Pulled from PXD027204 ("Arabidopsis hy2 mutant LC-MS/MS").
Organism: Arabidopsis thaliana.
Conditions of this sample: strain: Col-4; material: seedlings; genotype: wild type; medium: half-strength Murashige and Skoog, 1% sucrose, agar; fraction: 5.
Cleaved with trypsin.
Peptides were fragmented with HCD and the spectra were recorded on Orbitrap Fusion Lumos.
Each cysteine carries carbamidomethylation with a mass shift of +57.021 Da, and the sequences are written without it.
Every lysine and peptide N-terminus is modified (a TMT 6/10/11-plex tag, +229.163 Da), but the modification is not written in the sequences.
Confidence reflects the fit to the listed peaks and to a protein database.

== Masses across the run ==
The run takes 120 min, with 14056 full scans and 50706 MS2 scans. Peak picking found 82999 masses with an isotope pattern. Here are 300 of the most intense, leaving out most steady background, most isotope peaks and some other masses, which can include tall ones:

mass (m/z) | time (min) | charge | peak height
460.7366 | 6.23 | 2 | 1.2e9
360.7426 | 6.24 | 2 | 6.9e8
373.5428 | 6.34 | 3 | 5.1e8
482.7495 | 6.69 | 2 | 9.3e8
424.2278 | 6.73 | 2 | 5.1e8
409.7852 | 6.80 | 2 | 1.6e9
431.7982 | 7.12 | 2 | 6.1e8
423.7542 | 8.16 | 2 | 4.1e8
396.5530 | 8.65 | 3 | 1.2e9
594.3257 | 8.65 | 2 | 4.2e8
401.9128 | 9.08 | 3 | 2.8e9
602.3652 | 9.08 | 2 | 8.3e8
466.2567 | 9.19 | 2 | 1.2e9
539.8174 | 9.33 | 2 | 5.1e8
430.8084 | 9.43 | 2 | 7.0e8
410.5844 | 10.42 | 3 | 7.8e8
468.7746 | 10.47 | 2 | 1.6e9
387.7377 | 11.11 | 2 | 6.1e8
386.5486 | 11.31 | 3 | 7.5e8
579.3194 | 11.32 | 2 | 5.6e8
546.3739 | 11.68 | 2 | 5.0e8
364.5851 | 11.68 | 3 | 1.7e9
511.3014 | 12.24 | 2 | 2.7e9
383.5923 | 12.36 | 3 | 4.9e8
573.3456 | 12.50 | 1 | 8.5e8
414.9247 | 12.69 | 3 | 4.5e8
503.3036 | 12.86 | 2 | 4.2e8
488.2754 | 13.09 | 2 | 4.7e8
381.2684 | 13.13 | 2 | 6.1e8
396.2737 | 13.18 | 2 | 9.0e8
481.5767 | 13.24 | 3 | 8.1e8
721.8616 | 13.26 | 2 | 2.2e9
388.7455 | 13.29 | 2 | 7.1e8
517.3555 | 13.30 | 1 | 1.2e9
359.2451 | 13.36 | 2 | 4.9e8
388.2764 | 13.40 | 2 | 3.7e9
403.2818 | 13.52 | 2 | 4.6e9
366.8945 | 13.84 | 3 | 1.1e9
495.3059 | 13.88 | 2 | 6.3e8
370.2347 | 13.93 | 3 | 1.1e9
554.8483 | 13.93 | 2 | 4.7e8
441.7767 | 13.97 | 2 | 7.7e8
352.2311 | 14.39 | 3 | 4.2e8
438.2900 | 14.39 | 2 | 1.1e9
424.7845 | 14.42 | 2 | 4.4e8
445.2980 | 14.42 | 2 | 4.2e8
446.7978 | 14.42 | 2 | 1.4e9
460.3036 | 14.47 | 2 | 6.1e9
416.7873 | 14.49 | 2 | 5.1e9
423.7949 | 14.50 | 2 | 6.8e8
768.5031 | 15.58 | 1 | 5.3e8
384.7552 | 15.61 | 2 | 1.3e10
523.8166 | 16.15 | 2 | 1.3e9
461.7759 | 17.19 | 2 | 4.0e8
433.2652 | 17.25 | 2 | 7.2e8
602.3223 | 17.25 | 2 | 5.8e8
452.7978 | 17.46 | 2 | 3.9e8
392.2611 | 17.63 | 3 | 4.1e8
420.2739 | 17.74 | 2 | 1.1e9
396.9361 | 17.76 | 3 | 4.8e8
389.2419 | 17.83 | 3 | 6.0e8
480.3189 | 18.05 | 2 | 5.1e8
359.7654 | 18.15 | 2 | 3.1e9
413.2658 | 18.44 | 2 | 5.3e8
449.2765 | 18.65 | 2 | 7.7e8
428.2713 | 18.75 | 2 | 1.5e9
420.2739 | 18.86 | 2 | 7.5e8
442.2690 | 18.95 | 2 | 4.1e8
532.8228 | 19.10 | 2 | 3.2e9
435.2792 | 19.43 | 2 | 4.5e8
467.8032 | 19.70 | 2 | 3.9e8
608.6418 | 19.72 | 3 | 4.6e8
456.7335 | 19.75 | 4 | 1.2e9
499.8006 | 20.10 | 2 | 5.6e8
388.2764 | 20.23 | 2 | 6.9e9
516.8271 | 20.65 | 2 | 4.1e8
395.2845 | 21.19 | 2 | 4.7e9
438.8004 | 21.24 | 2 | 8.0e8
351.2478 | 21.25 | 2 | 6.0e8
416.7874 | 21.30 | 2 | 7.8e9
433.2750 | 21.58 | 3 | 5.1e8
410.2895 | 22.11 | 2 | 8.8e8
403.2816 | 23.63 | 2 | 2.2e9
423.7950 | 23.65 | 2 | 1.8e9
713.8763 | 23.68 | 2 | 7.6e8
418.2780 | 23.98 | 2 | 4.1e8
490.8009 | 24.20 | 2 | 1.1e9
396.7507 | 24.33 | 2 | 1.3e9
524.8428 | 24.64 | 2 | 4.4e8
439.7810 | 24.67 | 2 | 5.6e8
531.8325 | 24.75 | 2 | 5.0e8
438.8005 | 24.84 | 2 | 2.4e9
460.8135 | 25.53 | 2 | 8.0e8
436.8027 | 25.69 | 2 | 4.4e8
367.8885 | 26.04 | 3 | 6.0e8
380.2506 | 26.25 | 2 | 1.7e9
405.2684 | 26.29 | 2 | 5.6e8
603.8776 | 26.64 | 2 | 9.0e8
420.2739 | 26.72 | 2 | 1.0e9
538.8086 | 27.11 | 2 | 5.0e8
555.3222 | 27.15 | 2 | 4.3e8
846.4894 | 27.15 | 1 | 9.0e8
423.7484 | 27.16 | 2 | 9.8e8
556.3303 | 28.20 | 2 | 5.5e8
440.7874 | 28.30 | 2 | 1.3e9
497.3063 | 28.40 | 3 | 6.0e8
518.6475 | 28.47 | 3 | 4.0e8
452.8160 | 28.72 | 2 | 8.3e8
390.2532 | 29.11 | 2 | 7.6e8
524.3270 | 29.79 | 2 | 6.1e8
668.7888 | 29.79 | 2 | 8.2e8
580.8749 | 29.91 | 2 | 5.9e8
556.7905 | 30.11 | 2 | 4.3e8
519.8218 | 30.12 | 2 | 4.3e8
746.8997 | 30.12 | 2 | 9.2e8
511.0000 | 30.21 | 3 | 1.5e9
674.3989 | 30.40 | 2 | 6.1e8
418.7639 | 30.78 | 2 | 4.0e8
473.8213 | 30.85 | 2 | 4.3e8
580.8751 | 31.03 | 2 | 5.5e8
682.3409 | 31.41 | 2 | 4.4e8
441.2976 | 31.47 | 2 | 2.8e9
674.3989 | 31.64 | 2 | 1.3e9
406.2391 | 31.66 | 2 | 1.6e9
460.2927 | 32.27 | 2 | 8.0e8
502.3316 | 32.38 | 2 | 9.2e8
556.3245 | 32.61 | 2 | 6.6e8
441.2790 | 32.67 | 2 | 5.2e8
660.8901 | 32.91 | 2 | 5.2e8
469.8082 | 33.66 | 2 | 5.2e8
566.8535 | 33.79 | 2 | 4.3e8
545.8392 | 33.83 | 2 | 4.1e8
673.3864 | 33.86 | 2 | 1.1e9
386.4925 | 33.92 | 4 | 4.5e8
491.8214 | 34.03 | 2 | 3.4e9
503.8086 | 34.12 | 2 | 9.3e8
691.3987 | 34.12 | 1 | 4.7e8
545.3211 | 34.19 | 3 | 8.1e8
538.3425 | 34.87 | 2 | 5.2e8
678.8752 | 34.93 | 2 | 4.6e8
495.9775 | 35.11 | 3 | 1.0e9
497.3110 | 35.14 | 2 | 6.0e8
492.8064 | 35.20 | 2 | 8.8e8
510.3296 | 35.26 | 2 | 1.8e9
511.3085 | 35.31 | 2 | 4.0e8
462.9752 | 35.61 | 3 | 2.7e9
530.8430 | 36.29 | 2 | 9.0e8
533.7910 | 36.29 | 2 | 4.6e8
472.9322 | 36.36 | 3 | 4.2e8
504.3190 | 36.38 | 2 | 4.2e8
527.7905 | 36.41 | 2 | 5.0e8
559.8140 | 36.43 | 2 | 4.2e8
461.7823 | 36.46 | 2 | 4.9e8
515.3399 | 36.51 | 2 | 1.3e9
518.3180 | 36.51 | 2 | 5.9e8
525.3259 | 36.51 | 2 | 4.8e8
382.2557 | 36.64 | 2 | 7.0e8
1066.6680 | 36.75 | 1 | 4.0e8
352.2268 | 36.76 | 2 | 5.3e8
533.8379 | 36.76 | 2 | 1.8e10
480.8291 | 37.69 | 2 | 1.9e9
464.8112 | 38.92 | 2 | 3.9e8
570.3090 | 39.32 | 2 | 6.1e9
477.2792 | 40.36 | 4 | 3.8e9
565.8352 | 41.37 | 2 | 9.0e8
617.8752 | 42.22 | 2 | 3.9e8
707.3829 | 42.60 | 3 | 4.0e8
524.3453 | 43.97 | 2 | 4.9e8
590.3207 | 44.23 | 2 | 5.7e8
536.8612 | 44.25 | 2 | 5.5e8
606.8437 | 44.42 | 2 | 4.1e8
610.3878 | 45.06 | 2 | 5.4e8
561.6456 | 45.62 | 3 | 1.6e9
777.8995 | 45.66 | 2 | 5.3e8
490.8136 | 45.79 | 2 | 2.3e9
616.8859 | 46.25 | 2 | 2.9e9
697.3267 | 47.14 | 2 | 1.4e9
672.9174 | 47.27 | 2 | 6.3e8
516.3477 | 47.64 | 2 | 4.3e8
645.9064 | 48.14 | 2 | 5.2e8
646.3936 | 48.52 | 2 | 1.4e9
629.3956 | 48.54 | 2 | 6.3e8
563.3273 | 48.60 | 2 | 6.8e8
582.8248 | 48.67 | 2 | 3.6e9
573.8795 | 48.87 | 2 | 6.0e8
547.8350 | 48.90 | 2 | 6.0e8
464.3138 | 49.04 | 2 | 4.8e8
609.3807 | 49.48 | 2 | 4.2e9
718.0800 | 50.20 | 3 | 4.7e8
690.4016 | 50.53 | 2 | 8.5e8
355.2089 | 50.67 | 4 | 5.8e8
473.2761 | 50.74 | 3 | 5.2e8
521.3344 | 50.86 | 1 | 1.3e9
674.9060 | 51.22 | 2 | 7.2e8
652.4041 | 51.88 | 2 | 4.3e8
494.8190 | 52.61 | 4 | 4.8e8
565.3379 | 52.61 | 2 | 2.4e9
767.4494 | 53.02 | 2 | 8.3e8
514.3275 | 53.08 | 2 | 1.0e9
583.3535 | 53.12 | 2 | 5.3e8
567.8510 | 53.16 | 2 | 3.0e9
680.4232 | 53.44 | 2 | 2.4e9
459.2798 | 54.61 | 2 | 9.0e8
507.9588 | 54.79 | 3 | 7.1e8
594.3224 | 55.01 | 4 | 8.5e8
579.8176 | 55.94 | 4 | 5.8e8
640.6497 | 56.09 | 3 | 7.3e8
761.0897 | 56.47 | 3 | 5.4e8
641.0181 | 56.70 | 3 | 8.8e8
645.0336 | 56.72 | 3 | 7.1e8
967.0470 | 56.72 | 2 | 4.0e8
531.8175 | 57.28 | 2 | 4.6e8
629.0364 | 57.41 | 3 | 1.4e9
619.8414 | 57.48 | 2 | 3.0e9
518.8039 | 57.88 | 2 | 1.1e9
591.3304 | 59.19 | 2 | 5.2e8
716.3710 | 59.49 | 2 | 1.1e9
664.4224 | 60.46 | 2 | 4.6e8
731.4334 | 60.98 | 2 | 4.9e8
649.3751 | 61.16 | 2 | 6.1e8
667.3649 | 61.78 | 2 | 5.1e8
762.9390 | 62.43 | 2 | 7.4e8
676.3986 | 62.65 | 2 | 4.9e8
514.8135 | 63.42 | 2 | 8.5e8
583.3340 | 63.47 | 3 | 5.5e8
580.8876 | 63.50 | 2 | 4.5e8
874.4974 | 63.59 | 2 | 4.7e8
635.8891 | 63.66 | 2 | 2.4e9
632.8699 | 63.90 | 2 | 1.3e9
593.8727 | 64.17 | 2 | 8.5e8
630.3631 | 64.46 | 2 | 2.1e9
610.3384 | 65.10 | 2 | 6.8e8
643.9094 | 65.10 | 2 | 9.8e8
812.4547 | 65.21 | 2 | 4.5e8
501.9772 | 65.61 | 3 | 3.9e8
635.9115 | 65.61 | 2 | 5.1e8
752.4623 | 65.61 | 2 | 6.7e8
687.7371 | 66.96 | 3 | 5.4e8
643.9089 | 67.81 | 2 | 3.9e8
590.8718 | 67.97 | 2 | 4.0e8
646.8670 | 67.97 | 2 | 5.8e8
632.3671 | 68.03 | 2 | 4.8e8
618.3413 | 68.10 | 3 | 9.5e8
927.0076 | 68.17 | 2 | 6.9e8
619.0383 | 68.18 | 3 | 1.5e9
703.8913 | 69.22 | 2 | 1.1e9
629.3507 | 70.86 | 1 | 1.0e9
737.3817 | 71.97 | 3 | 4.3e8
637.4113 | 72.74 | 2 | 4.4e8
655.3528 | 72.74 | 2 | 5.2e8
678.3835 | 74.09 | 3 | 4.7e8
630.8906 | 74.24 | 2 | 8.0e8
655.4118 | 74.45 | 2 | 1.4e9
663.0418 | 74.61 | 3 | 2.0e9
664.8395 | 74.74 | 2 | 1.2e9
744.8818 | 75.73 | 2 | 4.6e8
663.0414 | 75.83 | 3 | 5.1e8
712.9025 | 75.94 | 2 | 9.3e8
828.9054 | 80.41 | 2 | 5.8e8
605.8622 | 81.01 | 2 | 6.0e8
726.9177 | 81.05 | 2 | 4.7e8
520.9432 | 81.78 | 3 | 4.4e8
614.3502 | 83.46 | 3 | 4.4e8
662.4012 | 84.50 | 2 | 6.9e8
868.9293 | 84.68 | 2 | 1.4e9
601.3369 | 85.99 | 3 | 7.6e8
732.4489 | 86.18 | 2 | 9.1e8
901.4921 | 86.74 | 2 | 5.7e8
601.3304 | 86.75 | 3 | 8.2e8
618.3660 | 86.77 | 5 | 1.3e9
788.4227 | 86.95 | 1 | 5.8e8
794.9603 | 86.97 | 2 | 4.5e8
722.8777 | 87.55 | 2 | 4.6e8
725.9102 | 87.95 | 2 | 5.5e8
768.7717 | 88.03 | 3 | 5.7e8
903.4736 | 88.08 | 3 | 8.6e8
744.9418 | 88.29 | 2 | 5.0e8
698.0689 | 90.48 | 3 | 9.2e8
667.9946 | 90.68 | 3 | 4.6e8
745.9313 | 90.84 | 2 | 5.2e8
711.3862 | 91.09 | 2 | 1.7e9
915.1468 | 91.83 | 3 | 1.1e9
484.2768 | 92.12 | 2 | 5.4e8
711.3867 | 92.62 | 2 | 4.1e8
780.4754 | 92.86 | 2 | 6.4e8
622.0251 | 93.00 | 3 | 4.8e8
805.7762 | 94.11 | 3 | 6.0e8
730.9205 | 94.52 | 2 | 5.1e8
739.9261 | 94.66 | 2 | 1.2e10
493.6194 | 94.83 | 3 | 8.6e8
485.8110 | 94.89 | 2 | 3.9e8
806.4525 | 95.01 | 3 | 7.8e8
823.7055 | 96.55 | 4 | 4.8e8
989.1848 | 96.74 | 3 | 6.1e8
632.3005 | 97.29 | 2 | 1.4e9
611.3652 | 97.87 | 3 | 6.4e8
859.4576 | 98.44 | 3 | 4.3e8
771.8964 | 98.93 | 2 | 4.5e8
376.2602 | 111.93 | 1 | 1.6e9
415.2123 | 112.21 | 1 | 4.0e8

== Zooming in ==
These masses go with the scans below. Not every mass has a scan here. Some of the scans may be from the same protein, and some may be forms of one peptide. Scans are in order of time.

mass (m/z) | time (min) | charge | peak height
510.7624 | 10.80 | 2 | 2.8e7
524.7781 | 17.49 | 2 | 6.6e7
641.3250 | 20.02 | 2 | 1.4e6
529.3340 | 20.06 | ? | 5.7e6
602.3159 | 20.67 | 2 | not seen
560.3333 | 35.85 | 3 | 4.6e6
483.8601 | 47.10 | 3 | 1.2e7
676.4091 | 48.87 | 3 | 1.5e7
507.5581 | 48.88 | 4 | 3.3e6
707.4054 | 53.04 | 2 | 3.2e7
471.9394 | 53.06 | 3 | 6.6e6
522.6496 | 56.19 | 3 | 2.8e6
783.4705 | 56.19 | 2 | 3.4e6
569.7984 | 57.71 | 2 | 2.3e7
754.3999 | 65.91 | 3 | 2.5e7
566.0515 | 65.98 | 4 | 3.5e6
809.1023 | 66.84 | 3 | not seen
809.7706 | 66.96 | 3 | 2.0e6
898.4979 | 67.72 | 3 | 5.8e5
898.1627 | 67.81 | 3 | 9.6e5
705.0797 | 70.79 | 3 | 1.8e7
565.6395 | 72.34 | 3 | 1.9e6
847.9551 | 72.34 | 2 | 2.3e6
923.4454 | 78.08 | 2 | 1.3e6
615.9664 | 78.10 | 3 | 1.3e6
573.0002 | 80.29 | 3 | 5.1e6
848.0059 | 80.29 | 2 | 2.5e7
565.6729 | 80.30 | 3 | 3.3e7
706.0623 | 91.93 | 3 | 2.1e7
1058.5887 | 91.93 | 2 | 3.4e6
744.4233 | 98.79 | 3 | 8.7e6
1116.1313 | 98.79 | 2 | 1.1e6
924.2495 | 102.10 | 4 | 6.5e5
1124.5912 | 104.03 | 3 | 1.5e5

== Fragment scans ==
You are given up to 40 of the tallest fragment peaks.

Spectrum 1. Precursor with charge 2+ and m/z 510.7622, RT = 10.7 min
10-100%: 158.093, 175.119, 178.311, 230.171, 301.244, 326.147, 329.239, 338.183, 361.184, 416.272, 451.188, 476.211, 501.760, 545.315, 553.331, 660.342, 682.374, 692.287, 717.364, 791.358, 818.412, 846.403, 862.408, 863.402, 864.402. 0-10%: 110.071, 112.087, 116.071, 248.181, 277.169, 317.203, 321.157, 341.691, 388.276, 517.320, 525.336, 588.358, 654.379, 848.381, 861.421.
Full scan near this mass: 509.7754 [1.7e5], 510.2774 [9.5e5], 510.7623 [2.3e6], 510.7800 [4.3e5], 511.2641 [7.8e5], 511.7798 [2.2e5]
Matches:
* VSEDGER (prob. 99%)
From: Eukaryotic translation initiation factor 4B3 (EIF4B3, Q9SZP8)
Peak annotations: 112.087 = Imm-R-NH3 | 158.093 = y1-NH3 | 175.119 = y1 | 230.171 = tag ion | 301.244 = a1 | 329.239 = b1 | 361.184 = y3 | 388.276 = a2 | 416.272 = b2 | 476.211 = y4 | 501.760 = precursor-H2O^2 | 517.320 = a3 | 545.315 = b3 | 660.342 = b4 | 692.287 = y6 | 717.364 = b5 | 818.412 = a6 | 846.403 = b6

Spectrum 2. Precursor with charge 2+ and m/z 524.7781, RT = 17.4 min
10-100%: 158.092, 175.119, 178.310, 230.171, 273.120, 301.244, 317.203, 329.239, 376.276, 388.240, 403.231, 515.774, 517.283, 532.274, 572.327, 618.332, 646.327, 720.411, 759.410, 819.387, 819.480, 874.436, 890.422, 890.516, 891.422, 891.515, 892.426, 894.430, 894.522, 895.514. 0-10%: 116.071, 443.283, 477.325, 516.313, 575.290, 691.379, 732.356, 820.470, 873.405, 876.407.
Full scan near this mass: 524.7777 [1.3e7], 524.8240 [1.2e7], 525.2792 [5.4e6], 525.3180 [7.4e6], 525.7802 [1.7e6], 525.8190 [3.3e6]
Matches:
* SAEELDR (prob. 85%)
From: Eukaryotic translation initiation factor 4B3 (EIF4B3, Q9SZP8)
Peak annotations: 158.092 = y1-NH3 | 175.119 = y1 | 230.171 = tag ion | 273.120 = y2-NH3 | 317.203 = b1 | 388.240 = b2 | 403.231 = y3 | 515.774 = precursor-H2O^2 | 517.283 = b3 | 532.274 = y4 | 618.332 = a4 | 646.327 = b4 | 732.356 = y6 | 759.410 = b5 | 874.436 = b6

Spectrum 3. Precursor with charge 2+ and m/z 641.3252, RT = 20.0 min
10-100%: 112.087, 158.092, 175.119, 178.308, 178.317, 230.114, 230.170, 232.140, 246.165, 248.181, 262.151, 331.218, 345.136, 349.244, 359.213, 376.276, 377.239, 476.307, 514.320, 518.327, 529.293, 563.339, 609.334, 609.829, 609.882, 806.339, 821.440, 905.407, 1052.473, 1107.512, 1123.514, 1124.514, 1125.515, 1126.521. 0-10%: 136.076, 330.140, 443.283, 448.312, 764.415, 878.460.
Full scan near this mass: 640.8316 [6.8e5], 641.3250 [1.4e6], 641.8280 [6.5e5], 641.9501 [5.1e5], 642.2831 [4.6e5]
Matches:
* FVSSNGGGGDR (prob. 99%)
From: Eukaryotic translation initiation factor 4B3 (EIF4B3, Q9SZP8)
Peak annotations: 112.087 = Imm-R-NH3 | 158.092 = y1-NH3 | 175.119 = y1 | 230.170 = tag ion | 330.140 = y3-NH3 | 349.244 = a1 | 377.239 = b1 | 448.312 = a2 | 476.307 = b2 | 563.339 = b3 | 764.415 = b5 | 806.339 = y9 | 821.440 = b6 | 878.460 = b7 | 905.407 = y10

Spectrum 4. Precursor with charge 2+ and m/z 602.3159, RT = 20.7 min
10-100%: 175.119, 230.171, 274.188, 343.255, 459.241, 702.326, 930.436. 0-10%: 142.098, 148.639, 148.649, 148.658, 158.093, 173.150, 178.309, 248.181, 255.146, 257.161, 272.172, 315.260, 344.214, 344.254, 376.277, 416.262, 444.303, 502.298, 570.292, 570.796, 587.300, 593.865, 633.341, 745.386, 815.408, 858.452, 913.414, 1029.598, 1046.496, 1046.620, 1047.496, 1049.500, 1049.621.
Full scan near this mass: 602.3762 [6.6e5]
Matches:
* NDQDIDVR (prob. 99%)
From: hypothetical protein (AT9943_LOCUS19789, A0A7G2FCY5)
Peak annotations: 158.093 = y1-NH3 | 175.119 = y1 | 230.171 = tag ion | 257.161 = y2-NH3 | 274.188 = y2 | 344.214 = b1 | 459.241 = b2 | 502.298 = y4 | 587.300 = b3 | 702.326 = b4 | 745.386 = y6 | 815.408 = b5 | 913.414 = b6-NH3 | 930.436 = b6

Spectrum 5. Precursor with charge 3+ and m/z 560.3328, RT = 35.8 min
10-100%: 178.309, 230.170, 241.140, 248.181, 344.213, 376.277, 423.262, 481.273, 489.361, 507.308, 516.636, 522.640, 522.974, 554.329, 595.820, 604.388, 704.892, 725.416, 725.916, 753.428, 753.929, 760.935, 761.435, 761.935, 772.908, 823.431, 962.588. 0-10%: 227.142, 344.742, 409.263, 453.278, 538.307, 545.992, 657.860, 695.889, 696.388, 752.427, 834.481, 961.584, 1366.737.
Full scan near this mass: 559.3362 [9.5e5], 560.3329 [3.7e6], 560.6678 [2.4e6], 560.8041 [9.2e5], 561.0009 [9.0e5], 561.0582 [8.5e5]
Matches:
* KEETEDKI (prob. 90%)
From: Eukaryotic translation initiation factor 4B3 (EIF4B3, Q9SZP8)
Peak annotations: 230.170 = tag ion | 423.262 = b3^2 | 489.361 = y2 | 538.307 = b5^2 | 554.329 = precursor-H2O^3 | 595.820 = b6^2 | 604.388 = y3 | 834.481 = y5

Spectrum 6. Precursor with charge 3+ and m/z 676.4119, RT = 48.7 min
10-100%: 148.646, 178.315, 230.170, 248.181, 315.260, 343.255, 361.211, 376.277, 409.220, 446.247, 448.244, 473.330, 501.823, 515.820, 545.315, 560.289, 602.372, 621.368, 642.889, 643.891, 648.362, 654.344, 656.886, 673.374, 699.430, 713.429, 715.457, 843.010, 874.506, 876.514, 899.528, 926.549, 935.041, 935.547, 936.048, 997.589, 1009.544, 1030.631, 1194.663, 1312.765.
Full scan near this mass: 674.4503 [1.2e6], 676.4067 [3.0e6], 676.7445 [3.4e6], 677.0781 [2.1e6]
Matches:
* NSELKPGGAIPEK (prob. 99%)
From: hypothetical protein (AT9943_LOCUS19789, A0A7G2FCY5)
Peak annotations: 230.170 = tag ion | 376.277 = y1 | 515.820 = b5^2 | 560.289 = b3 | 602.372 = y3 | 621.368 = b8^2 | 656.886 = b9^2 | 673.374 = b4 | 713.429 = b10^2 | 715.457 = y4 | 997.589 = y8 | 1030.631 = b5 | 1312.765 = b9

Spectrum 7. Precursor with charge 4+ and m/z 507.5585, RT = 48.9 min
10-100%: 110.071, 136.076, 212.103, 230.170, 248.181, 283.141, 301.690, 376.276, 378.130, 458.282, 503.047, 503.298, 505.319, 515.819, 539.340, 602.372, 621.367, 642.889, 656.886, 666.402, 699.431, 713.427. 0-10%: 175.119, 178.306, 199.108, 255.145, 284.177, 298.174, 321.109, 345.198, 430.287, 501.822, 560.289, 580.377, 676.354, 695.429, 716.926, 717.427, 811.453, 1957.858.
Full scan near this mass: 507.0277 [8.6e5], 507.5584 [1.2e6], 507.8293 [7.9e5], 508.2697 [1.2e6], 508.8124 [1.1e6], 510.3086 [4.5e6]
The same neutral mass as scan 6, in a different charge state and at about the same time. The peaks in common include scan 6's b3, b5^2, b8^2, b9^2, b10^2, y1 and y3.
Matches:
* NSELKPGGAIPEK (prob. 99%)
From: hypothetical protein (AT9943_LOCUS19789, A0A7G2FCY5)
Peak annotations: 212.103 = internal PGG | 230.170 = tag ion | 283.141 = internal PGGA | 301.690 = y3^2 | 376.276 = y1 | 503.298 = precursor-NH3^4 | 505.319 = y2 | 515.819 = b5^2 | 560.289 = b3 | 602.372 = y3 | 621.367 = b8^2 | 656.886 = b9^2 | 713.427 = b10^2

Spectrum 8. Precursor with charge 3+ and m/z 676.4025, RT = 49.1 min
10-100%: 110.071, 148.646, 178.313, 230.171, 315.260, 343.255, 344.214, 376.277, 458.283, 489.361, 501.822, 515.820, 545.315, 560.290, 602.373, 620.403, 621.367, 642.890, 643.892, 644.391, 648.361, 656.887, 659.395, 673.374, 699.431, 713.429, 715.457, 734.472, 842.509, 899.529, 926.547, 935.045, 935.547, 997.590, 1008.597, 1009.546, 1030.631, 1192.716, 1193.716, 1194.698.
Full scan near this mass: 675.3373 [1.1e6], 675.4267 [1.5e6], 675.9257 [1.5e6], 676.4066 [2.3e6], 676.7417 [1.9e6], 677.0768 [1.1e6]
The same neutral mass as scan 7, at another charge and at about the same time. Recurring here: scan 7's b3, b5^2, b8^2, b9^2, b10^2, y1 and y3.
Matches:
* NSELKPGGAIPEK (prob. 90%)
From: hypothetical protein (AT9943_LOCUS19789, A0A7G2FCY5)
Peak annotations: 230.171 = tag ion | 344.214 = b1 | 376.277 = y1 | 515.820 = b5^2 | 560.290 = b3 | 602.373 = y3 | 621.367 = b8^2 | 656.887 = b9^2 | 673.374 = b4 | 713.429 = b10^2 | 715.457 = y4 | 734.472 = y10^2 | 842.509 = y12^2 | 997.590 = y8 | 1030.631 = b5

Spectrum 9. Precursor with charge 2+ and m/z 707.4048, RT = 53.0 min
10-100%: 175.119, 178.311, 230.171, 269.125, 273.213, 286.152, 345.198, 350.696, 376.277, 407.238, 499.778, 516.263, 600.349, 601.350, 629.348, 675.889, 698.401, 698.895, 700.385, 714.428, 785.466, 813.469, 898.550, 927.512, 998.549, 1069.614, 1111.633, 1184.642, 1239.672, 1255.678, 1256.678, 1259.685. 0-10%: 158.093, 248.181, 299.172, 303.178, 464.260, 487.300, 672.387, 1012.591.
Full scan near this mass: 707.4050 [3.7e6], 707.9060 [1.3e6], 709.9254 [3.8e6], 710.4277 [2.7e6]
Matches:
* DGNIALNAIQR (prob. 99%)
From: Vesicle-fusing ATPase (NSF, Q9M0Y8)
Peak annotations: 158.093 = y1-NH3 | 175.119 = y1 | 230.171 = tag ion | 286.152 = y2-NH3 | 299.172 = internal NIA | 303.178 = y2 | 345.198 = b1 | 487.300 = y4 | 516.263 = b3 | 601.350 = a4 | 629.348 = b4 | 672.387 = a5 | 698.401 = precursor-H2O^2 | 698.895 = precursor-NH3^2 | 700.385 = b5 | 714.428 = y6 | 785.466 = y7 | 813.469 = b6 | 898.550 = y8 | 927.512 = b7 | 998.549 = b8 | 1012.591 = y9 | 1069.614 = y10 | 1111.633 = b9

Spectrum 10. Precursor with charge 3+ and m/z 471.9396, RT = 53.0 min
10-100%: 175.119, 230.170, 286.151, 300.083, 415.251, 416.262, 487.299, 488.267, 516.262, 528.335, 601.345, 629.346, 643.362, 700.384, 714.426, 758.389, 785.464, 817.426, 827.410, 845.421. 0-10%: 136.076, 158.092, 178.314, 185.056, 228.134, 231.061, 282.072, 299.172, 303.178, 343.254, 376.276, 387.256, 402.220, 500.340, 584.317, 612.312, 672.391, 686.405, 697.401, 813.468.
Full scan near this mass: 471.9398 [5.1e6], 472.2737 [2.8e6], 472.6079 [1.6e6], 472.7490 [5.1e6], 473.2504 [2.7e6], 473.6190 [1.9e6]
The same neutral mass as scan 9, in a different charge state and at about the same time. Recurring here: scan 9's b4, b5, b6, y1, y2, y4, y6 and y7.
Matches:
* DGNIALNAIQR (prob. 99%)
From: Vesicle-fusing ATPase (NSF, Q9M0Y8)
Peak annotations: 158.092 = y1-NH3 | 175.119 = y1 | 228.134 = internal NI | 230.170 = tag ion | 286.151 = y2-NH3 | 299.172 = internal NIA | 303.178 = y2 | 402.220 = b2 | 416.262 = y3 | 487.299 = y4 | 488.267 = a3 | 516.262 = b3 | 584.317 = y5-NH3 | 601.345 = y5 | 629.346 = b4 | 672.391 = a5 | 697.401 = y6-NH3 | 700.384 = b5 | 714.426 = y6 | 785.464 = y7 | 813.468 = b6

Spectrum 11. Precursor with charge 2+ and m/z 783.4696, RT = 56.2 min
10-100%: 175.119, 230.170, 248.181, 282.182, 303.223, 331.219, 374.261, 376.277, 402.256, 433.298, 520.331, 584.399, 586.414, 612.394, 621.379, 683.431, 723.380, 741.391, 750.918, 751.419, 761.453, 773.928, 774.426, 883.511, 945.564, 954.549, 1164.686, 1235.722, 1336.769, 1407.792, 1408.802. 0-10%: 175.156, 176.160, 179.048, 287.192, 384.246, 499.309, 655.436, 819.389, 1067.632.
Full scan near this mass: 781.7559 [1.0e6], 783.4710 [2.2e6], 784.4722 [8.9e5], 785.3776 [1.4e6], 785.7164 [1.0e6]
Matches:
* TAPIAVYTSGK (prob. 99%)
From: DNA replication licensing factor MCM5 (MCM5, O80786)
Peak annotations: 230.170 = tag ion | 282.182 = internal API | 303.223 = a1 | 331.219 = b1 | 374.261 = a2 | 376.277 = y1 | 384.246 = b2-H2O | 402.256 = b2 | 433.298 = y2 | 499.309 = b3 | 520.331 = y3 | 584.399 = a4 | 612.394 = b4 | 621.379 = y4 | 655.436 = a5 | 683.431 = b5 | 883.511 = y6 | 945.564 = b7 | 954.549 = y7 | 1067.632 = y8 | 1164.686 = y9 | 1235.722 = y10

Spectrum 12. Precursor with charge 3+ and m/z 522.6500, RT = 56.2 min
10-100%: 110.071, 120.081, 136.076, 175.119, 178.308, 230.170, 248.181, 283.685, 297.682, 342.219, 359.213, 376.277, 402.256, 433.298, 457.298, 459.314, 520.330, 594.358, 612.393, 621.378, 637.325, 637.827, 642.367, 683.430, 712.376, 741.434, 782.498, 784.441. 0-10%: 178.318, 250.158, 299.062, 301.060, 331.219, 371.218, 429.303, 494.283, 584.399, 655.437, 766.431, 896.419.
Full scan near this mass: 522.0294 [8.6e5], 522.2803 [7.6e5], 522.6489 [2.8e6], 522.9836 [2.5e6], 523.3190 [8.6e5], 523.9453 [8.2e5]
Same neutral mass as scan 11, in a different charge state and at about the same time. The peaks in common include scan 11's b1, b2, b4, b5, y1, y2, y3 and y4.
Matches:
* TAPIAVYTSGK (prob. 99%)
From: DNA replication licensing factor MCM5 (MCM5, O80786)
Peak annotations: 136.076 = Imm-Y | 230.170 = tag ion | 331.219 = b1 | 376.277 = y1 | 402.256 = b2 | 433.298 = y2 | 520.330 = y3 | 584.399 = a4 | 612.393 = b4 | 621.378 = y4 | 655.437 = a5 | 683.430 = b5 | 766.431 = y5-H2O | 782.498 = b6 | 784.441 = y5

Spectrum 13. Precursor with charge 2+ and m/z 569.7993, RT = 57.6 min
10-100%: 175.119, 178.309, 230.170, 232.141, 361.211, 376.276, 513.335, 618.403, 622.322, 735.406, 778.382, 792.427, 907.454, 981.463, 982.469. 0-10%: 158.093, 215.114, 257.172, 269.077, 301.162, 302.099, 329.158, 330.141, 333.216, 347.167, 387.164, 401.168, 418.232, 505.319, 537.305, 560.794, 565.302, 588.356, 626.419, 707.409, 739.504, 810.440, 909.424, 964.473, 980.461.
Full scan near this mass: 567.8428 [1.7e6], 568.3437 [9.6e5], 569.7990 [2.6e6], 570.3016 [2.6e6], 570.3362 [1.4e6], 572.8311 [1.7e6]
Matches:
* MGFGLGN(deam)GR (prob. 99%)
From: Eukaryotic translation initiation factor 4B3 (EIF4B3, Q9SZP8)
Peak annotations: 158.093 = y1-NH3 | 175.119 = y1 | 215.114 = y2-NH3 | 230.170 = tag ion | 232.141 = y2 | 329.158 = y3-H2O | 330.141 = y3-NH3 | 333.216 = a1 | 347.167 = y3 | 361.211 = b1 | 387.164 = y4-NH3 | 418.232 = b2 | 537.305 = a3 | 560.794 = precursor-H2O^2 | 565.302 = b3 | 622.322 = b4 | 707.409 = a5 | 735.406 = b5 | 778.382 = y8 | 792.427 = b6 | 907.454 = b7 | 964.473 = b8

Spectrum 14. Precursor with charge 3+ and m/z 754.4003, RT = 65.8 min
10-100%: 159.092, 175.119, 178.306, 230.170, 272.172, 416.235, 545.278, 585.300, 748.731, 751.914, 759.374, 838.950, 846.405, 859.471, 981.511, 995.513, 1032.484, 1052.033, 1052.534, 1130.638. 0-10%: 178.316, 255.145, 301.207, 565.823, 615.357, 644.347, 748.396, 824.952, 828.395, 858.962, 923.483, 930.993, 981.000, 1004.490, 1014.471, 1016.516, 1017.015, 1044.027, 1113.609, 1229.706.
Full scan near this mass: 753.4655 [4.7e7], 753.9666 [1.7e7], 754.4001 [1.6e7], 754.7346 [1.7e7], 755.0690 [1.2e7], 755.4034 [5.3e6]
Matches:
* ADEVDSWVSTKPSEPR (prob. 99%)
From: Eukaryotic translation initiation factor 4B3 (EIF4B3, Q9SZP8)
Peak annotations: 159.092 = Imm-W | 175.119 = y1 | 230.170 = tag ion | 255.145 = y2-NH3 | 272.172 = y2 | 301.207 = b1 | 416.235 = b2 | 545.278 = b3 | 565.823 = y8^2 | 585.300 = y5 | 615.357 = y9^2 | 644.347 = b4 | 748.396 = precursor-H2O^3 | 748.731 = precursor-NH3^3 | 751.914 = y11^2 | 759.374 = b5 | 828.395 = b6-H2O | 838.950 = b11^2 | 846.405 = b6 | 858.962 = y13^2 | 923.483 = y14^2 | 930.993 = b13^2 | 981.000 = y15^2 | 995.513 = b14^2 | 1004.490 = a7 | 1014.471 = b7-H2O | 1032.484 = b7 | 1113.609 = y8-NH3 | 1130.638 = y8 | 1229.706 = y9

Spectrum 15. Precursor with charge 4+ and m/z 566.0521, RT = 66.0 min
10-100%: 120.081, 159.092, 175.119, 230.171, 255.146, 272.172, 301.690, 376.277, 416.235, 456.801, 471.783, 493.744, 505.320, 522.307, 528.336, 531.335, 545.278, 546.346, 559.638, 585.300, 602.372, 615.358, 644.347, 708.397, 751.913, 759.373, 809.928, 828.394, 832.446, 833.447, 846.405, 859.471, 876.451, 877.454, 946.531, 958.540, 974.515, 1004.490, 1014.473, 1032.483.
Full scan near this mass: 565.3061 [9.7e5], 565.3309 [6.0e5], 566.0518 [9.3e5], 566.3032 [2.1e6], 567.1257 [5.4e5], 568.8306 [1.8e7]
The same neutral mass as scan 14, in a different charge state and at about the same time. The peaks in common include that scan's b5, b6, b7, y1, y2, y5, y9^2 and y11^2.
Matches:
* ADEVDSWVSTKPSEPR (prob. 99%)
From: Eukaryotic translation initiation factor 4B3 (EIF4B3, Q9SZP8)
Peak annotations: 159.092 = Imm-W | 175.119 = y1 | 230.171 = tag ion | 255.146 = y2-NH3 | 272.172 = y2 | 416.235 = b2 | 471.783 = y6^2 | 522.307 = y7^2 | 528.336 = internal STK-H2O | 545.278 = b3 | 546.346 = internal STK | 585.300 = y5 | 615.358 = y9^2 | 644.347 = b4 | 708.397 = y10^2 | 751.913 = y11^2 | 759.373 = b5 | 828.394 = b6-H2O | 846.405 = b6 | 1004.490 = a7 | 1014.473 = b7-H2O | 1032.483 = b7

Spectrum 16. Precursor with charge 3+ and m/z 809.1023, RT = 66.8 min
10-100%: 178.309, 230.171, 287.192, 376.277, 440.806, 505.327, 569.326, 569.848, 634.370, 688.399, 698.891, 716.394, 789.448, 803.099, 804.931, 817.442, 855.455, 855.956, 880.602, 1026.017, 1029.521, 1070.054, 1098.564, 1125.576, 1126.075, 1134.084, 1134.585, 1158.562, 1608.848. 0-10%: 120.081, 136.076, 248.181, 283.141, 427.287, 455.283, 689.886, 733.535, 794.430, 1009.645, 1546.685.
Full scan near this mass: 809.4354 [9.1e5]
Matches:
* GPANFTPDEEEEFKK (prob. 99%)
From: DNA replication licensing factor MCM5 (MCM5, O80786)
Peak annotations: 120.081 = Imm-F | 230.171 = tag ion | 283.141 = internal PAN | 287.192 = b1 | 376.277 = y1 | 427.287 = a3 | 440.806 = y3^2 | 455.283 = b3 | 505.327 = y4^2 | 569.326 = b4 | 569.848 = y5^2 | 634.370 = y6^2 | 688.399 = a5 | 689.886 = y7-H2O^2 | 698.891 = y7^2 | 716.394 = b5 | 733.535 = y2 | 789.448 = a6 | 803.099 = precursor-H2O^3 | 804.931 = y9^2 | 817.442 = b6 | 855.455 = y10^2 | 855.956 = y10^2 isotope | 880.602 = y3 | 1009.645 = y4 | 1029.521 = b8 | 1070.054 = y14^2 | 1158.562 = b9 | 1608.848 = y9

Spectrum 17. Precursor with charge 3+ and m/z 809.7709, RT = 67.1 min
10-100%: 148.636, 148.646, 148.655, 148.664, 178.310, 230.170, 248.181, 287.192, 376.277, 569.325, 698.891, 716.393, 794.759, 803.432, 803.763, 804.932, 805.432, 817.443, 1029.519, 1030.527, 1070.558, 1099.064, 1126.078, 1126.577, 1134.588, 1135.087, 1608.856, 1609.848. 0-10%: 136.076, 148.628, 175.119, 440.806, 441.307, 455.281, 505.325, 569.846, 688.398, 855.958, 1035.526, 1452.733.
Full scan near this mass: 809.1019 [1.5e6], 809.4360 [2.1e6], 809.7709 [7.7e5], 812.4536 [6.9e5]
Matches:
* GPANFTPDEEEEFKK isolated at M+2 (prob. 99%)
From: DNA replication licensing factor MCM5 (MCM5, O80786)
Peak annotations: 230.170 = tag ion | 287.192 = b1 | 376.277 = y1 | 440.806 = y3^2 | 441.307 = y3^2 isotope | 455.281 = b3 | 505.325 = y4^2 | 569.325 = b4 | 569.846 = y5^2 | 688.398 = a5 | 698.891 = y7^2 | 716.393 = b5 | 803.432 = precursor-NH3^3 | 803.763 = precursor-NH3^3 isotope | 804.932 = y9^2 | 805.432 = y9^2 isotope | 817.443 = b6 | 1029.519 = b8 | 1030.527 = b8 isotope | 1608.856 = y9 | 1609.848 = y9 isotope

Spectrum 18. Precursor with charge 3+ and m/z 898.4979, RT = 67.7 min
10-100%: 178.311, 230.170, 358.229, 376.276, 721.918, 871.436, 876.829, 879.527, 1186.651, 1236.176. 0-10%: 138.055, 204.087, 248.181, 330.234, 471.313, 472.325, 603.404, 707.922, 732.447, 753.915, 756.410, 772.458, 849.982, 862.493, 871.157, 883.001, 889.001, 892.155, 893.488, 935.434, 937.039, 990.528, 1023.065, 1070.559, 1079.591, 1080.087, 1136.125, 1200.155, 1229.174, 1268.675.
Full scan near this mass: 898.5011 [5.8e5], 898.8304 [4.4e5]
Matches:
* QLSM(ox)DDLTKPVEEENIK isolated at M+1 (prob. 99%)
From: Vesicle-fusing ATPase (NSF, Q9M0Y8)
Peak annotations: 230.170 = tag ion | 330.234 = a1 | 358.229 = b1 | 376.276 = y1 | 471.313 = b2 | 603.404 = y3 | 732.447 = y4 | 753.915 = b9^2 | 756.410 = b5-CH4SO | 772.458 = y9^2 | 871.436 = b6-CH4SO | 876.829 = precursor-CH4SO^3 | 879.527 = y11^2 | 892.155 = precursor-H2O^3 | 935.434 = b6 | 937.039 = y12^2 | 990.528 = y6 | 1186.651 = y8

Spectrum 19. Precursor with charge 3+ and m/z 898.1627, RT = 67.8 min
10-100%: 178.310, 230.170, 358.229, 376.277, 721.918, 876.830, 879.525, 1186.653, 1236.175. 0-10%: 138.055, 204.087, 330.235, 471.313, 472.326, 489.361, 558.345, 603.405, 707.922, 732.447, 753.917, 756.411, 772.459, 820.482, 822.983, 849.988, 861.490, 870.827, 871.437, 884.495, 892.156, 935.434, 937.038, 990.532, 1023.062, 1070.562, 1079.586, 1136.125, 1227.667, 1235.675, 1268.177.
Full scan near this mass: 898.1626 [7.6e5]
Matches:
* QLSM(ox)DDLTKPVEEENIK (prob. 99%)
From: Vesicle-fusing ATPase (NSF, Q9M0Y8)
Peak annotations: 230.170 = tag ion | 330.235 = a1 | 358.229 = b1 | 376.277 = y1 | 471.313 = b2 | 489.361 = y2 | 558.345 = b3 | 603.405 = y3 | 732.447 = y4 | 753.917 = b9^2 | 756.411 = b5-CH4SO | 772.459 = y9^2 | 822.983 = y10^2 | 861.490 = y5 | 871.437 = b6-CH4SO | 876.830 = precursor-CH4SO^3 | 879.525 = y11^2 | 892.156 = precursor-H2O^3 | 935.434 = b6 | 937.038 = y12^2 | 990.532 = y6 | 1186.653 = y8

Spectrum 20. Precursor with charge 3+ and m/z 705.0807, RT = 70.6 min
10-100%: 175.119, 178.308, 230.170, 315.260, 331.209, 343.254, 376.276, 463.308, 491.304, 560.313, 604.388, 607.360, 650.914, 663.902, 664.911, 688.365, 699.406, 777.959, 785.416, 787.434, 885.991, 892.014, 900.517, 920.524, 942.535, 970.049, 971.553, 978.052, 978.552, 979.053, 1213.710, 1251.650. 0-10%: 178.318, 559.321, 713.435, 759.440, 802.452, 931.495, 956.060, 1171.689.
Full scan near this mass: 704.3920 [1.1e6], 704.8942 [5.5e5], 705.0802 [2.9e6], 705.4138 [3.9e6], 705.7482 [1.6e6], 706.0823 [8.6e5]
Matches:
* LGCQVIAKPELDGVR (prob. 99%)
From: Adrenodoxin-like protein 2, mitochondrial (MFDX2, Q8S904)
Peak annotations: 175.119 = y1 | 230.170 = tag ion | 315.260 = a1 | 331.209 = y3 | 343.254 = b1 | 559.321 = y5 | 607.360 = y9^2 | 663.902 = y10^2 | 664.911 = b8^2 | 688.365 = b4 | 699.406 = precursor-NH3^3 | 713.435 = b9^2 | 759.440 = a5 | 777.959 = b10^2 | 785.416 = y7 | 787.434 = b5 | 885.991 = y14^2 | 892.014 = b12^2 | 900.517 = b6 | 920.524 = b13^2 | 971.553 = b7 | 1213.710 = y9

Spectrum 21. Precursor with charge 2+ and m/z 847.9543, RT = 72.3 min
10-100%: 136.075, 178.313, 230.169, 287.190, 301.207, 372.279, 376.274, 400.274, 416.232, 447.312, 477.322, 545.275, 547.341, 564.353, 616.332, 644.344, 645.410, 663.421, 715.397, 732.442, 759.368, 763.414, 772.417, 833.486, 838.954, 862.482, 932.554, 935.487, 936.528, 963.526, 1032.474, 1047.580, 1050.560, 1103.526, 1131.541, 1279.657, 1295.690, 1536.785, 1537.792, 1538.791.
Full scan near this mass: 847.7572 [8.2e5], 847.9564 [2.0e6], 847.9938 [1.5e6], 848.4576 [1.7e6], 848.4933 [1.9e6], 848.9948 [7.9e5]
Compared with scan 14, this peptide measures about 566.29 Da lighter. The peaks in common include scan 14's b1, b2, b3, b4, b5 and b7. Moved by the same mass: that scan's y8 to 564.353 (y3 here), y9 to 663.421 (y4 here).
Matches:
* ADEVDSWVSTK (prob. 99%)
From: Eukaryotic translation initiation factor 4B3 (EIF4B3, Q9SZP8)
Peak annotations: 230.169 = tag ion | 301.207 = b1 | 376.274 = y1 | 416.232 = b2 | 477.322 = y2 | 545.275 = b3 | 564.353 = y3 | 644.344 = b4 | 645.410 = y4-H2O | 663.421 = y4 | 759.368 = b5 | 838.954 = precursor-H2O^2 | 936.528 = y6 | 1032.474 = b7 | 1131.541 = b8 | 1279.657 = y9

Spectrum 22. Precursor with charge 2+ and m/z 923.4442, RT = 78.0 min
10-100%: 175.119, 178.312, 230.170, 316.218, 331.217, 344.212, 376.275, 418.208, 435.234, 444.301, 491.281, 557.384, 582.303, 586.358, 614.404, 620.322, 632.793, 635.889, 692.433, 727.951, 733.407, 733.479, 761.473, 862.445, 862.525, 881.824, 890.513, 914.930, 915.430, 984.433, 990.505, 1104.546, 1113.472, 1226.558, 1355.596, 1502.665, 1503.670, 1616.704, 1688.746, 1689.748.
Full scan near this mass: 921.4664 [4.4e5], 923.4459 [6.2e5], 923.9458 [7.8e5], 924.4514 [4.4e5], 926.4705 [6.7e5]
Matches:
* NFEIEQNCFPYR (prob. 99%)
From: DNA replication licensing factor MCM5 (MCM5, O80786)
Peak annotations: 175.119 = y1 | 230.170 = tag ion | 316.218 = a1 | 344.212 = b1 | 418.208 = y3-NH3 | 435.234 = y3 | 491.281 = b2 | 582.303 = y4 | 620.322 = b3 | 733.407 = b4 | 862.445 = b5 | 914.930 = precursor-NH3^2 | 915.430 = precursor-NH3^2 isotope | 984.433 = y7 | 990.505 = b6 | 1104.546 = b7 | 1113.472 = y8 | 1226.558 = y9 | 1355.596 = y10 | 1502.665 = y11 | 1503.670 = y11 isotope

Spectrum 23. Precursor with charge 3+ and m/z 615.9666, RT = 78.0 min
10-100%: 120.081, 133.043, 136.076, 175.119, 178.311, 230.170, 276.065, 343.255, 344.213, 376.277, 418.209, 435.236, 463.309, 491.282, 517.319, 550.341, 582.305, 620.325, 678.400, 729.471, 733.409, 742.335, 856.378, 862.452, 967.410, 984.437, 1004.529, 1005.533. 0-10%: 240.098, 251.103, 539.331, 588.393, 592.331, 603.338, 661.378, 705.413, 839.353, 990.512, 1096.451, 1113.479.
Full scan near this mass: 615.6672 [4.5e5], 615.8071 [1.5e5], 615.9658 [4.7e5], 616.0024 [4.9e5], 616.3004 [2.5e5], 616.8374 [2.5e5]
Same neutral mass as scan 22, in a different charge state and at about the same time. The peaks in common include that scan's b4, b5, b6, y1, y3, y4, y7 and y8.
Matches:
* NFEIEQNCFPYR (prob. 99%)
From: DNA replication licensing factor MCM5 (MCM5, O80786)
Peak annotations: 120.081 = Imm-F | 133.043 = Imm-C(cam) | 136.076 = Imm-Y | 175.119 = y1 | 230.170 = tag ion | 344.213 = b1 | 418.209 = y3-NH3 | 435.236 = y3 | 491.282 = b2 | 582.305 = y4 | 592.331 = a3 | 620.325 = b3 | 705.413 = a4 | 733.409 = b4 | 742.335 = y5 | 839.353 = y6-NH3 | 856.378 = y6 | 862.452 = b5 | 967.410 = y7-NH3 | 984.437 = y7 | 990.512 = b6 | 1096.451 = y8-NH3 | 1113.479 = y8
Further peaks fit a co-eluting peptide: ISSVLCDYQSSK/3 at m/z 615.67, with 376.277 = y1 | 463.309 = y2 | 517.319 = b3 | 550.341 = y3 | 678.400 = y4 | 729.471 = b5 | 1004.529 = b7

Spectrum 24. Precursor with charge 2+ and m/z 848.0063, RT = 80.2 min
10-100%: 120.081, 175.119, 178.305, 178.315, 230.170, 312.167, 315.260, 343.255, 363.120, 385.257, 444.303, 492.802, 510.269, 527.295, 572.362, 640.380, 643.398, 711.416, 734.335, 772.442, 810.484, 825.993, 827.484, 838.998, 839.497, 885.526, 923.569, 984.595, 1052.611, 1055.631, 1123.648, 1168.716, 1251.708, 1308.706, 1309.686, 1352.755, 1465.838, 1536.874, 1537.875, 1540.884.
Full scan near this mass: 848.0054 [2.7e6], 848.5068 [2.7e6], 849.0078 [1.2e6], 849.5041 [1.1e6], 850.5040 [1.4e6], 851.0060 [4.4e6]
Matches:
* LTQAELVALPTGPR (prob. 99%)
From: Eukaryotic translation initiation factor 4B3 (EIF4B3, Q9SZP8)
Peak annotations: 175.119 = y1 | 230.170 = tag ion | 312.167 = y3-NH3 | 315.260 = a1 | 343.255 = b1 | 444.303 = b2 | 510.269 = y5-NH3 | 527.295 = y5 | 572.362 = b3 | 640.380 = y6 | 643.398 = b4 | 711.416 = y7 | 772.442 = b5 | 810.484 = y8 | 838.998 = precursor-H2O^2 | 839.497 = precursor-NH3^2 | 885.526 = b6 | 923.569 = y9 | 984.595 = b7 | 1052.611 = y10 | 1055.631 = b8 | 1123.648 = y11 | 1168.716 = b9 | 1251.708 = y12 | 1352.755 = y13

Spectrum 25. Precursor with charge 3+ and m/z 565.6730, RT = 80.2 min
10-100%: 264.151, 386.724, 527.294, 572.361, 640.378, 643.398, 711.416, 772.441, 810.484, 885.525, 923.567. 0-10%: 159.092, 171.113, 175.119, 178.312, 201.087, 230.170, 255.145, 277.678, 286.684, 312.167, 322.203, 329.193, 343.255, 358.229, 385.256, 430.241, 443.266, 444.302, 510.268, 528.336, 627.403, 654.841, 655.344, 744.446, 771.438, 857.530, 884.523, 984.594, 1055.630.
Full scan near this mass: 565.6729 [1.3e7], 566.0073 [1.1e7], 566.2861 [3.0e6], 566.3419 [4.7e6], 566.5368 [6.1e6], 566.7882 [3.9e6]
The same neutral mass as scan 24, at another charge and at about the same time. Shared peaks include that scan's b7, b8, y1, y5, y6, y7, y8 and y9.
Matches:
* LTQAELVALPTGPR (prob. 99%)
From: Eukaryotic translation initiation factor 4B3 (EIF4B3, Q9SZP8)
Peak annotations: 171.113 = internal VA | 175.119 = y1 | 201.087 = internal AE | 230.170 = tag ion | 255.145 = y2-NH3 | 264.151 = y5^2 | 312.167 = y3-NH3 | 329.193 = y3 | 343.255 = b1 | 430.241 = y4 | 444.302 = b2 | 510.268 = y5-NH3 | 527.294 = y5 | 572.361 = b3 | 640.378 = y6 | 643.398 = b4 | 711.416 = y7 | 744.446 = a5 | 772.441 = b5 | 810.484 = y8 | 857.530 = a6 | 885.525 = b6 | 923.567 = y9 | 984.594 = b7 | 1055.630 = b8

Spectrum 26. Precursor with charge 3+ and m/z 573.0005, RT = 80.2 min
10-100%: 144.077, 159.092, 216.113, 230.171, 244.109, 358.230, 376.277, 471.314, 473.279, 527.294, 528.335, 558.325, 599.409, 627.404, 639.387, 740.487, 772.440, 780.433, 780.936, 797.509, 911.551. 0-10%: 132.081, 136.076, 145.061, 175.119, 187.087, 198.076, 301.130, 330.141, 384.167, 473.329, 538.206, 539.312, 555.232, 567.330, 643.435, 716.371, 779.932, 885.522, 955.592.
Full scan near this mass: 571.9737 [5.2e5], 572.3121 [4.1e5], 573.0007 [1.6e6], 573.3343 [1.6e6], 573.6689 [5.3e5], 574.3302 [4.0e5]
Matches: no confident match

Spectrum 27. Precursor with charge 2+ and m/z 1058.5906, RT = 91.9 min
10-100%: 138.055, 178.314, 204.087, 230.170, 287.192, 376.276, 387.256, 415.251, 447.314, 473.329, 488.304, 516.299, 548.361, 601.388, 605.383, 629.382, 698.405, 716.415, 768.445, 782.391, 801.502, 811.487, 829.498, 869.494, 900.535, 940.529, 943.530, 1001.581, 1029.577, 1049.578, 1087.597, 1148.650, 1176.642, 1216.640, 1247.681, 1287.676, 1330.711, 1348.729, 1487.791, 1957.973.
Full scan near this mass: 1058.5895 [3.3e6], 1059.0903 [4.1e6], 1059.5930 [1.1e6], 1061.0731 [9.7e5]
Matches:
* GQTISLAEFATYGTAK (prob. 99%)
From: Eukaryotic translation initiation factor 4B3 (EIF4B3, Q9SZP8)
Peak annotations: 230.170 = tag ion | 287.192 = b1 | 376.276 = y1 | 387.256 = a2 | 415.251 = b2 | 447.314 = y2 | 488.304 = a3 | 516.299 = b3 | 548.361 = y3 | 601.388 = a4 | 605.383 = y4 | 629.382 = b4 | 698.405 = b5-H2O | 716.415 = b5 | 768.445 = y5 | 801.502 = a6 | 811.487 = b6-H2O | 829.498 = b6 | 869.494 = y6 | 900.535 = b7 | 940.529 = y7 | 1001.581 = a8 | 1029.577 = b8 | 1049.578 = precursor-H2O^2 | 1087.597 = y8 | 1148.650 = a9 | 1176.642 = b9 | 1216.640 = y9 | 1247.681 = b10 | 1287.676 = y10 | 1330.711 = b11-H2O | 1348.729 = b11 | 1487.791 = y12

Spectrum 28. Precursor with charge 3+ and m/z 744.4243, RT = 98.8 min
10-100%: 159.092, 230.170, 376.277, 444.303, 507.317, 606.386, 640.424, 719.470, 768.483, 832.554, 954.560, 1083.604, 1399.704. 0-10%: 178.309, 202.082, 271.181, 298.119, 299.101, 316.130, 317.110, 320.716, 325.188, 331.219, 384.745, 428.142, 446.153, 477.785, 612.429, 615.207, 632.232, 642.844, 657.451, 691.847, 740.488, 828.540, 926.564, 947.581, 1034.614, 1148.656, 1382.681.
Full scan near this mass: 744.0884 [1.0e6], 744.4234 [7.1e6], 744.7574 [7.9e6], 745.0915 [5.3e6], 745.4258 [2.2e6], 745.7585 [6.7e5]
Matches:
* TLPVQWENSDILVMK (prob. 99%)
From: AD domain-containing protein (At1g24050, A0A178WHV7)
Peak annotations: 159.092 = Imm-W | 202.082 = internal NS | 230.170 = tag ion | 298.119 = internal WE-H2O | 299.101 = internal NSD-H2O | 316.130 = internal WE | 317.110 = internal NSD | 325.188 = internal PVQ | 331.219 = b1 | 376.277 = y1 | 444.303 = b2 | 446.153 = internal ENSD | 507.317 = y2 | 606.386 = y3 | 612.429 = a4 | 640.424 = b4 | 719.470 = y4 | 740.488 = a5 | 768.483 = b5 | 832.554 = y5 | 926.564 = a6 | 947.581 = y6 | 954.560 = b6 | 1034.614 = y7 | 1083.604 = b7 | 1148.656 = y8 | 1382.681 = b10-NH3 | 1399.704 = b10

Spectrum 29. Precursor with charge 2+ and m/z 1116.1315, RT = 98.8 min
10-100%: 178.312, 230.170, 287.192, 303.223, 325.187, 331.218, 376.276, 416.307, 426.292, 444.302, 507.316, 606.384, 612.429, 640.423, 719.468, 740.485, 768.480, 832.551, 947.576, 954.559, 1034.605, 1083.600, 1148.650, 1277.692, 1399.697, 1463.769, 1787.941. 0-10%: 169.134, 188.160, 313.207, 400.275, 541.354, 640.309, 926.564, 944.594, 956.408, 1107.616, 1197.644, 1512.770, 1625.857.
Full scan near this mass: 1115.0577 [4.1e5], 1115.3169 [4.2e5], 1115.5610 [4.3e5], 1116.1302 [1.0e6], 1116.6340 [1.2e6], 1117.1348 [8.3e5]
The same neutral mass as scan 28, at another charge and at about the same time. Recurring here: scan 28's y1, y2, y3, y4, y5, y6, y7 and y8.
Matches:
* TLPVQWENSDILVMK (prob. 99%)
From: AD domain-containing protein (At1g24050, A0A178WHV7)
Peak annotations: 230.170 = tag ion | 303.223 = a1 | 325.187 = internal PVQ | 331.218 = b1 | 376.276 = y1 | 416.307 = a2 | 426.292 = b2-H2O | 444.302 = b2 | 507.316 = y2 | 541.354 = b3 | 606.384 = y3 | 612.429 = a4 | 640.309 = internal PVQWE | 640.423 = b4 | 719.468 = y4 | 740.485 = a5 | 768.480 = b5 | 832.551 = y5 | 926.564 = a6 | 947.576 = y6 | 954.559 = b6 | 1034.605 = y7 | 1083.600 = b7 | 1107.616 = precursor-NH3^2 | 1148.650 = y8 | 1197.644 = b8 | 1277.692 = y9 | 1399.697 = b10 | 1463.769 = y10 | 1512.770 = b11 | 1625.857 = b12 | 1787.941 = y13

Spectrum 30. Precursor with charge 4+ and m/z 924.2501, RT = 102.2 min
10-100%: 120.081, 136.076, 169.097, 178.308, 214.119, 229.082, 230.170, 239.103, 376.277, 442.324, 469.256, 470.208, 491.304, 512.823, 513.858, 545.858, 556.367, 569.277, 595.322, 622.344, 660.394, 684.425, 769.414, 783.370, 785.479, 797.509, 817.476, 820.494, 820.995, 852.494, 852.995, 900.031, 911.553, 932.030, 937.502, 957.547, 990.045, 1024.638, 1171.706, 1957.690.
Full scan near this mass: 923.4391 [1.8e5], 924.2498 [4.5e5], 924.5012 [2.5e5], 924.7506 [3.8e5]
Matches:
* VLNQLNLFSEDDVDSAAEALNDM(ox)PIKK isolated at M+1 (prob. 85%)
From: Vesicle-fusing ATPase (NSF, Q9M0Y8)
Peak annotations: 120.081 = Imm-F | 230.170 = tag ion | 376.277 = y1 | 442.324 = b2 | 513.858 = y5-CH4SO^2 | 545.858 = y5^2 | 556.367 = b3 | 660.394 = y7^2 | 684.425 = b4 | 797.509 = b5 | 820.494 = y11-CH4SO^2 | 820.995 = y11-CH4SO^2 isotope | 852.494 = y11^2 | 852.995 = y11^2 isotope | 911.553 = b6 | 1024.638 = b7 | 1171.706 = b8

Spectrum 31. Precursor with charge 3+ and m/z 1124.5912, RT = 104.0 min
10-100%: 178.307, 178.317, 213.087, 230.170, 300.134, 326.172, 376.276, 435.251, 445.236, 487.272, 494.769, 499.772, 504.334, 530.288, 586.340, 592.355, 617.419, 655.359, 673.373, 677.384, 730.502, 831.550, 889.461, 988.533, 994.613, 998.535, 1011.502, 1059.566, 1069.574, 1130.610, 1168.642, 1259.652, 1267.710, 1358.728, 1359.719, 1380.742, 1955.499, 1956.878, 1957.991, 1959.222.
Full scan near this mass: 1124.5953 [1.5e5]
Matches: unassigned

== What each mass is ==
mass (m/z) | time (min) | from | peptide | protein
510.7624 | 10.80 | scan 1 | VSEDGER | EIF4B3
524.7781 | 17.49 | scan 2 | SAEELDR | EIF4B3
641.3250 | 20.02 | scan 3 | FVSSNGGGGDR | EIF4B3
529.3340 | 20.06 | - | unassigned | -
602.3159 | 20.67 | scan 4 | NDQDIDVR | hypothetical protein (A0A7G2FCY5)
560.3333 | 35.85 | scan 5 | KEETEDKI | EIF4B3
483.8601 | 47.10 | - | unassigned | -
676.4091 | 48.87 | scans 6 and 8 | NSELKPGGAIPEK | hypothetical protein (A0A7G2FCY5)
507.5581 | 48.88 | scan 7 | NSELKPGGAIPEK | hypothetical protein (A0A7G2FCY5)
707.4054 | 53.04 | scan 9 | DGNIALNAIQR | NSF
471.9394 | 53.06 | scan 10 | DGNIALNAIQR | NSF
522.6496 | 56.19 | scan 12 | TAPIAVYTSGK | MCM5
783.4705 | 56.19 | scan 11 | TAPIAVYTSGK | MCM5
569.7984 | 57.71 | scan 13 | MGFGLGN(deam)GR | EIF4B3
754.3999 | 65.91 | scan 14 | ADEVDSWVSTKPSEPR | EIF4B3
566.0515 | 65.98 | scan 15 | ADEVDSWVSTKPSEPR | EIF4B3
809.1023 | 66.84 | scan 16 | GPANFTPDEEEEFKK | MCM5
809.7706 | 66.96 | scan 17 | GPANFTPDEEEEFKK isolated at M+2 | MCM5
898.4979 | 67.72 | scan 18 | QLSM(ox)DDLTKPVEEENIK isolated at M+1 | NSF
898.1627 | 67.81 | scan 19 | QLSM(ox)DDLTKPVEEENIK | NSF
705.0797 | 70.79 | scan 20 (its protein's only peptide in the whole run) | LGCQVIAKPELDGVR | MFDX2 (rests on one peptide)
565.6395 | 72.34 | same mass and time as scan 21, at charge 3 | ADEVDSWVSTK | EIF4B3
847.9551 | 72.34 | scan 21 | ADEVDSWVSTK | EIF4B3
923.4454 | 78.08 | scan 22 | NFEIEQNCFPYR | MCM5
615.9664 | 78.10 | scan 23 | NFEIEQNCFPYR | MCM5
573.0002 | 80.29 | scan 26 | unassigned | -
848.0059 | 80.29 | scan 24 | LTQAELVALPTGPR | EIF4B3
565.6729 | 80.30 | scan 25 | LTQAELVALPTGPR | EIF4B3
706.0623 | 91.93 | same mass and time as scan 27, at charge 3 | GQTISLAEFATYGTAK | EIF4B3
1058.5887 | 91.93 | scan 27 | GQTISLAEFATYGTAK | EIF4B3
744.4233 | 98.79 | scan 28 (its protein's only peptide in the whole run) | TLPVQWENSDILVMK | AD domain-containing protein (A0A178WHV7) (rests on one peptide)
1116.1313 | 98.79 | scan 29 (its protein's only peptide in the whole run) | TLPVQWENSDILVMK | AD domain-containing protein (A0A178WHV7) (rests on one peptide)
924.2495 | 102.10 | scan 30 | VLNQLNLFSEDDVDSAAEALNDM(ox)PIKK isolated at M+1 | NSF
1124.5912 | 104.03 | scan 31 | unassigned | -

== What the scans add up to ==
- Scans 1, 2, 3, 5, 13, 14, 15, 21, 24, 25 and 27: 9 peptides of Eukaryotic translation initiation factor 4B3 (EIF4B3, Q9SZP8). These scans cover residues 61-76, 86-99, 102-108, 137-143, 201-216, 218-228, 362-370 and 445-452 of its 452 residues.
- Scans 4, 6, 7 and 8: 2 peptides of hypothetical protein (AT9943_LOCUS19789, A0A7G2FCY5). These scans cover residues 5-12 and 327-339 of its 498 residues.
- Scans 9, 10, 18, 19 and 30: 3 peptides of Vesicle-fusing ATPase (NSF, Q9M0Y8). These scans cover residues 66-76, 453-469 and 672-698 of its 742 residues.
- Scans 11, 12, 16, 17, 22 and 23: 3 peptides of DNA replication licensing factor MCM5 (MCM5, O80786). These scans cover residues 41-52, 304-318 and 391-401 of its 727 residues.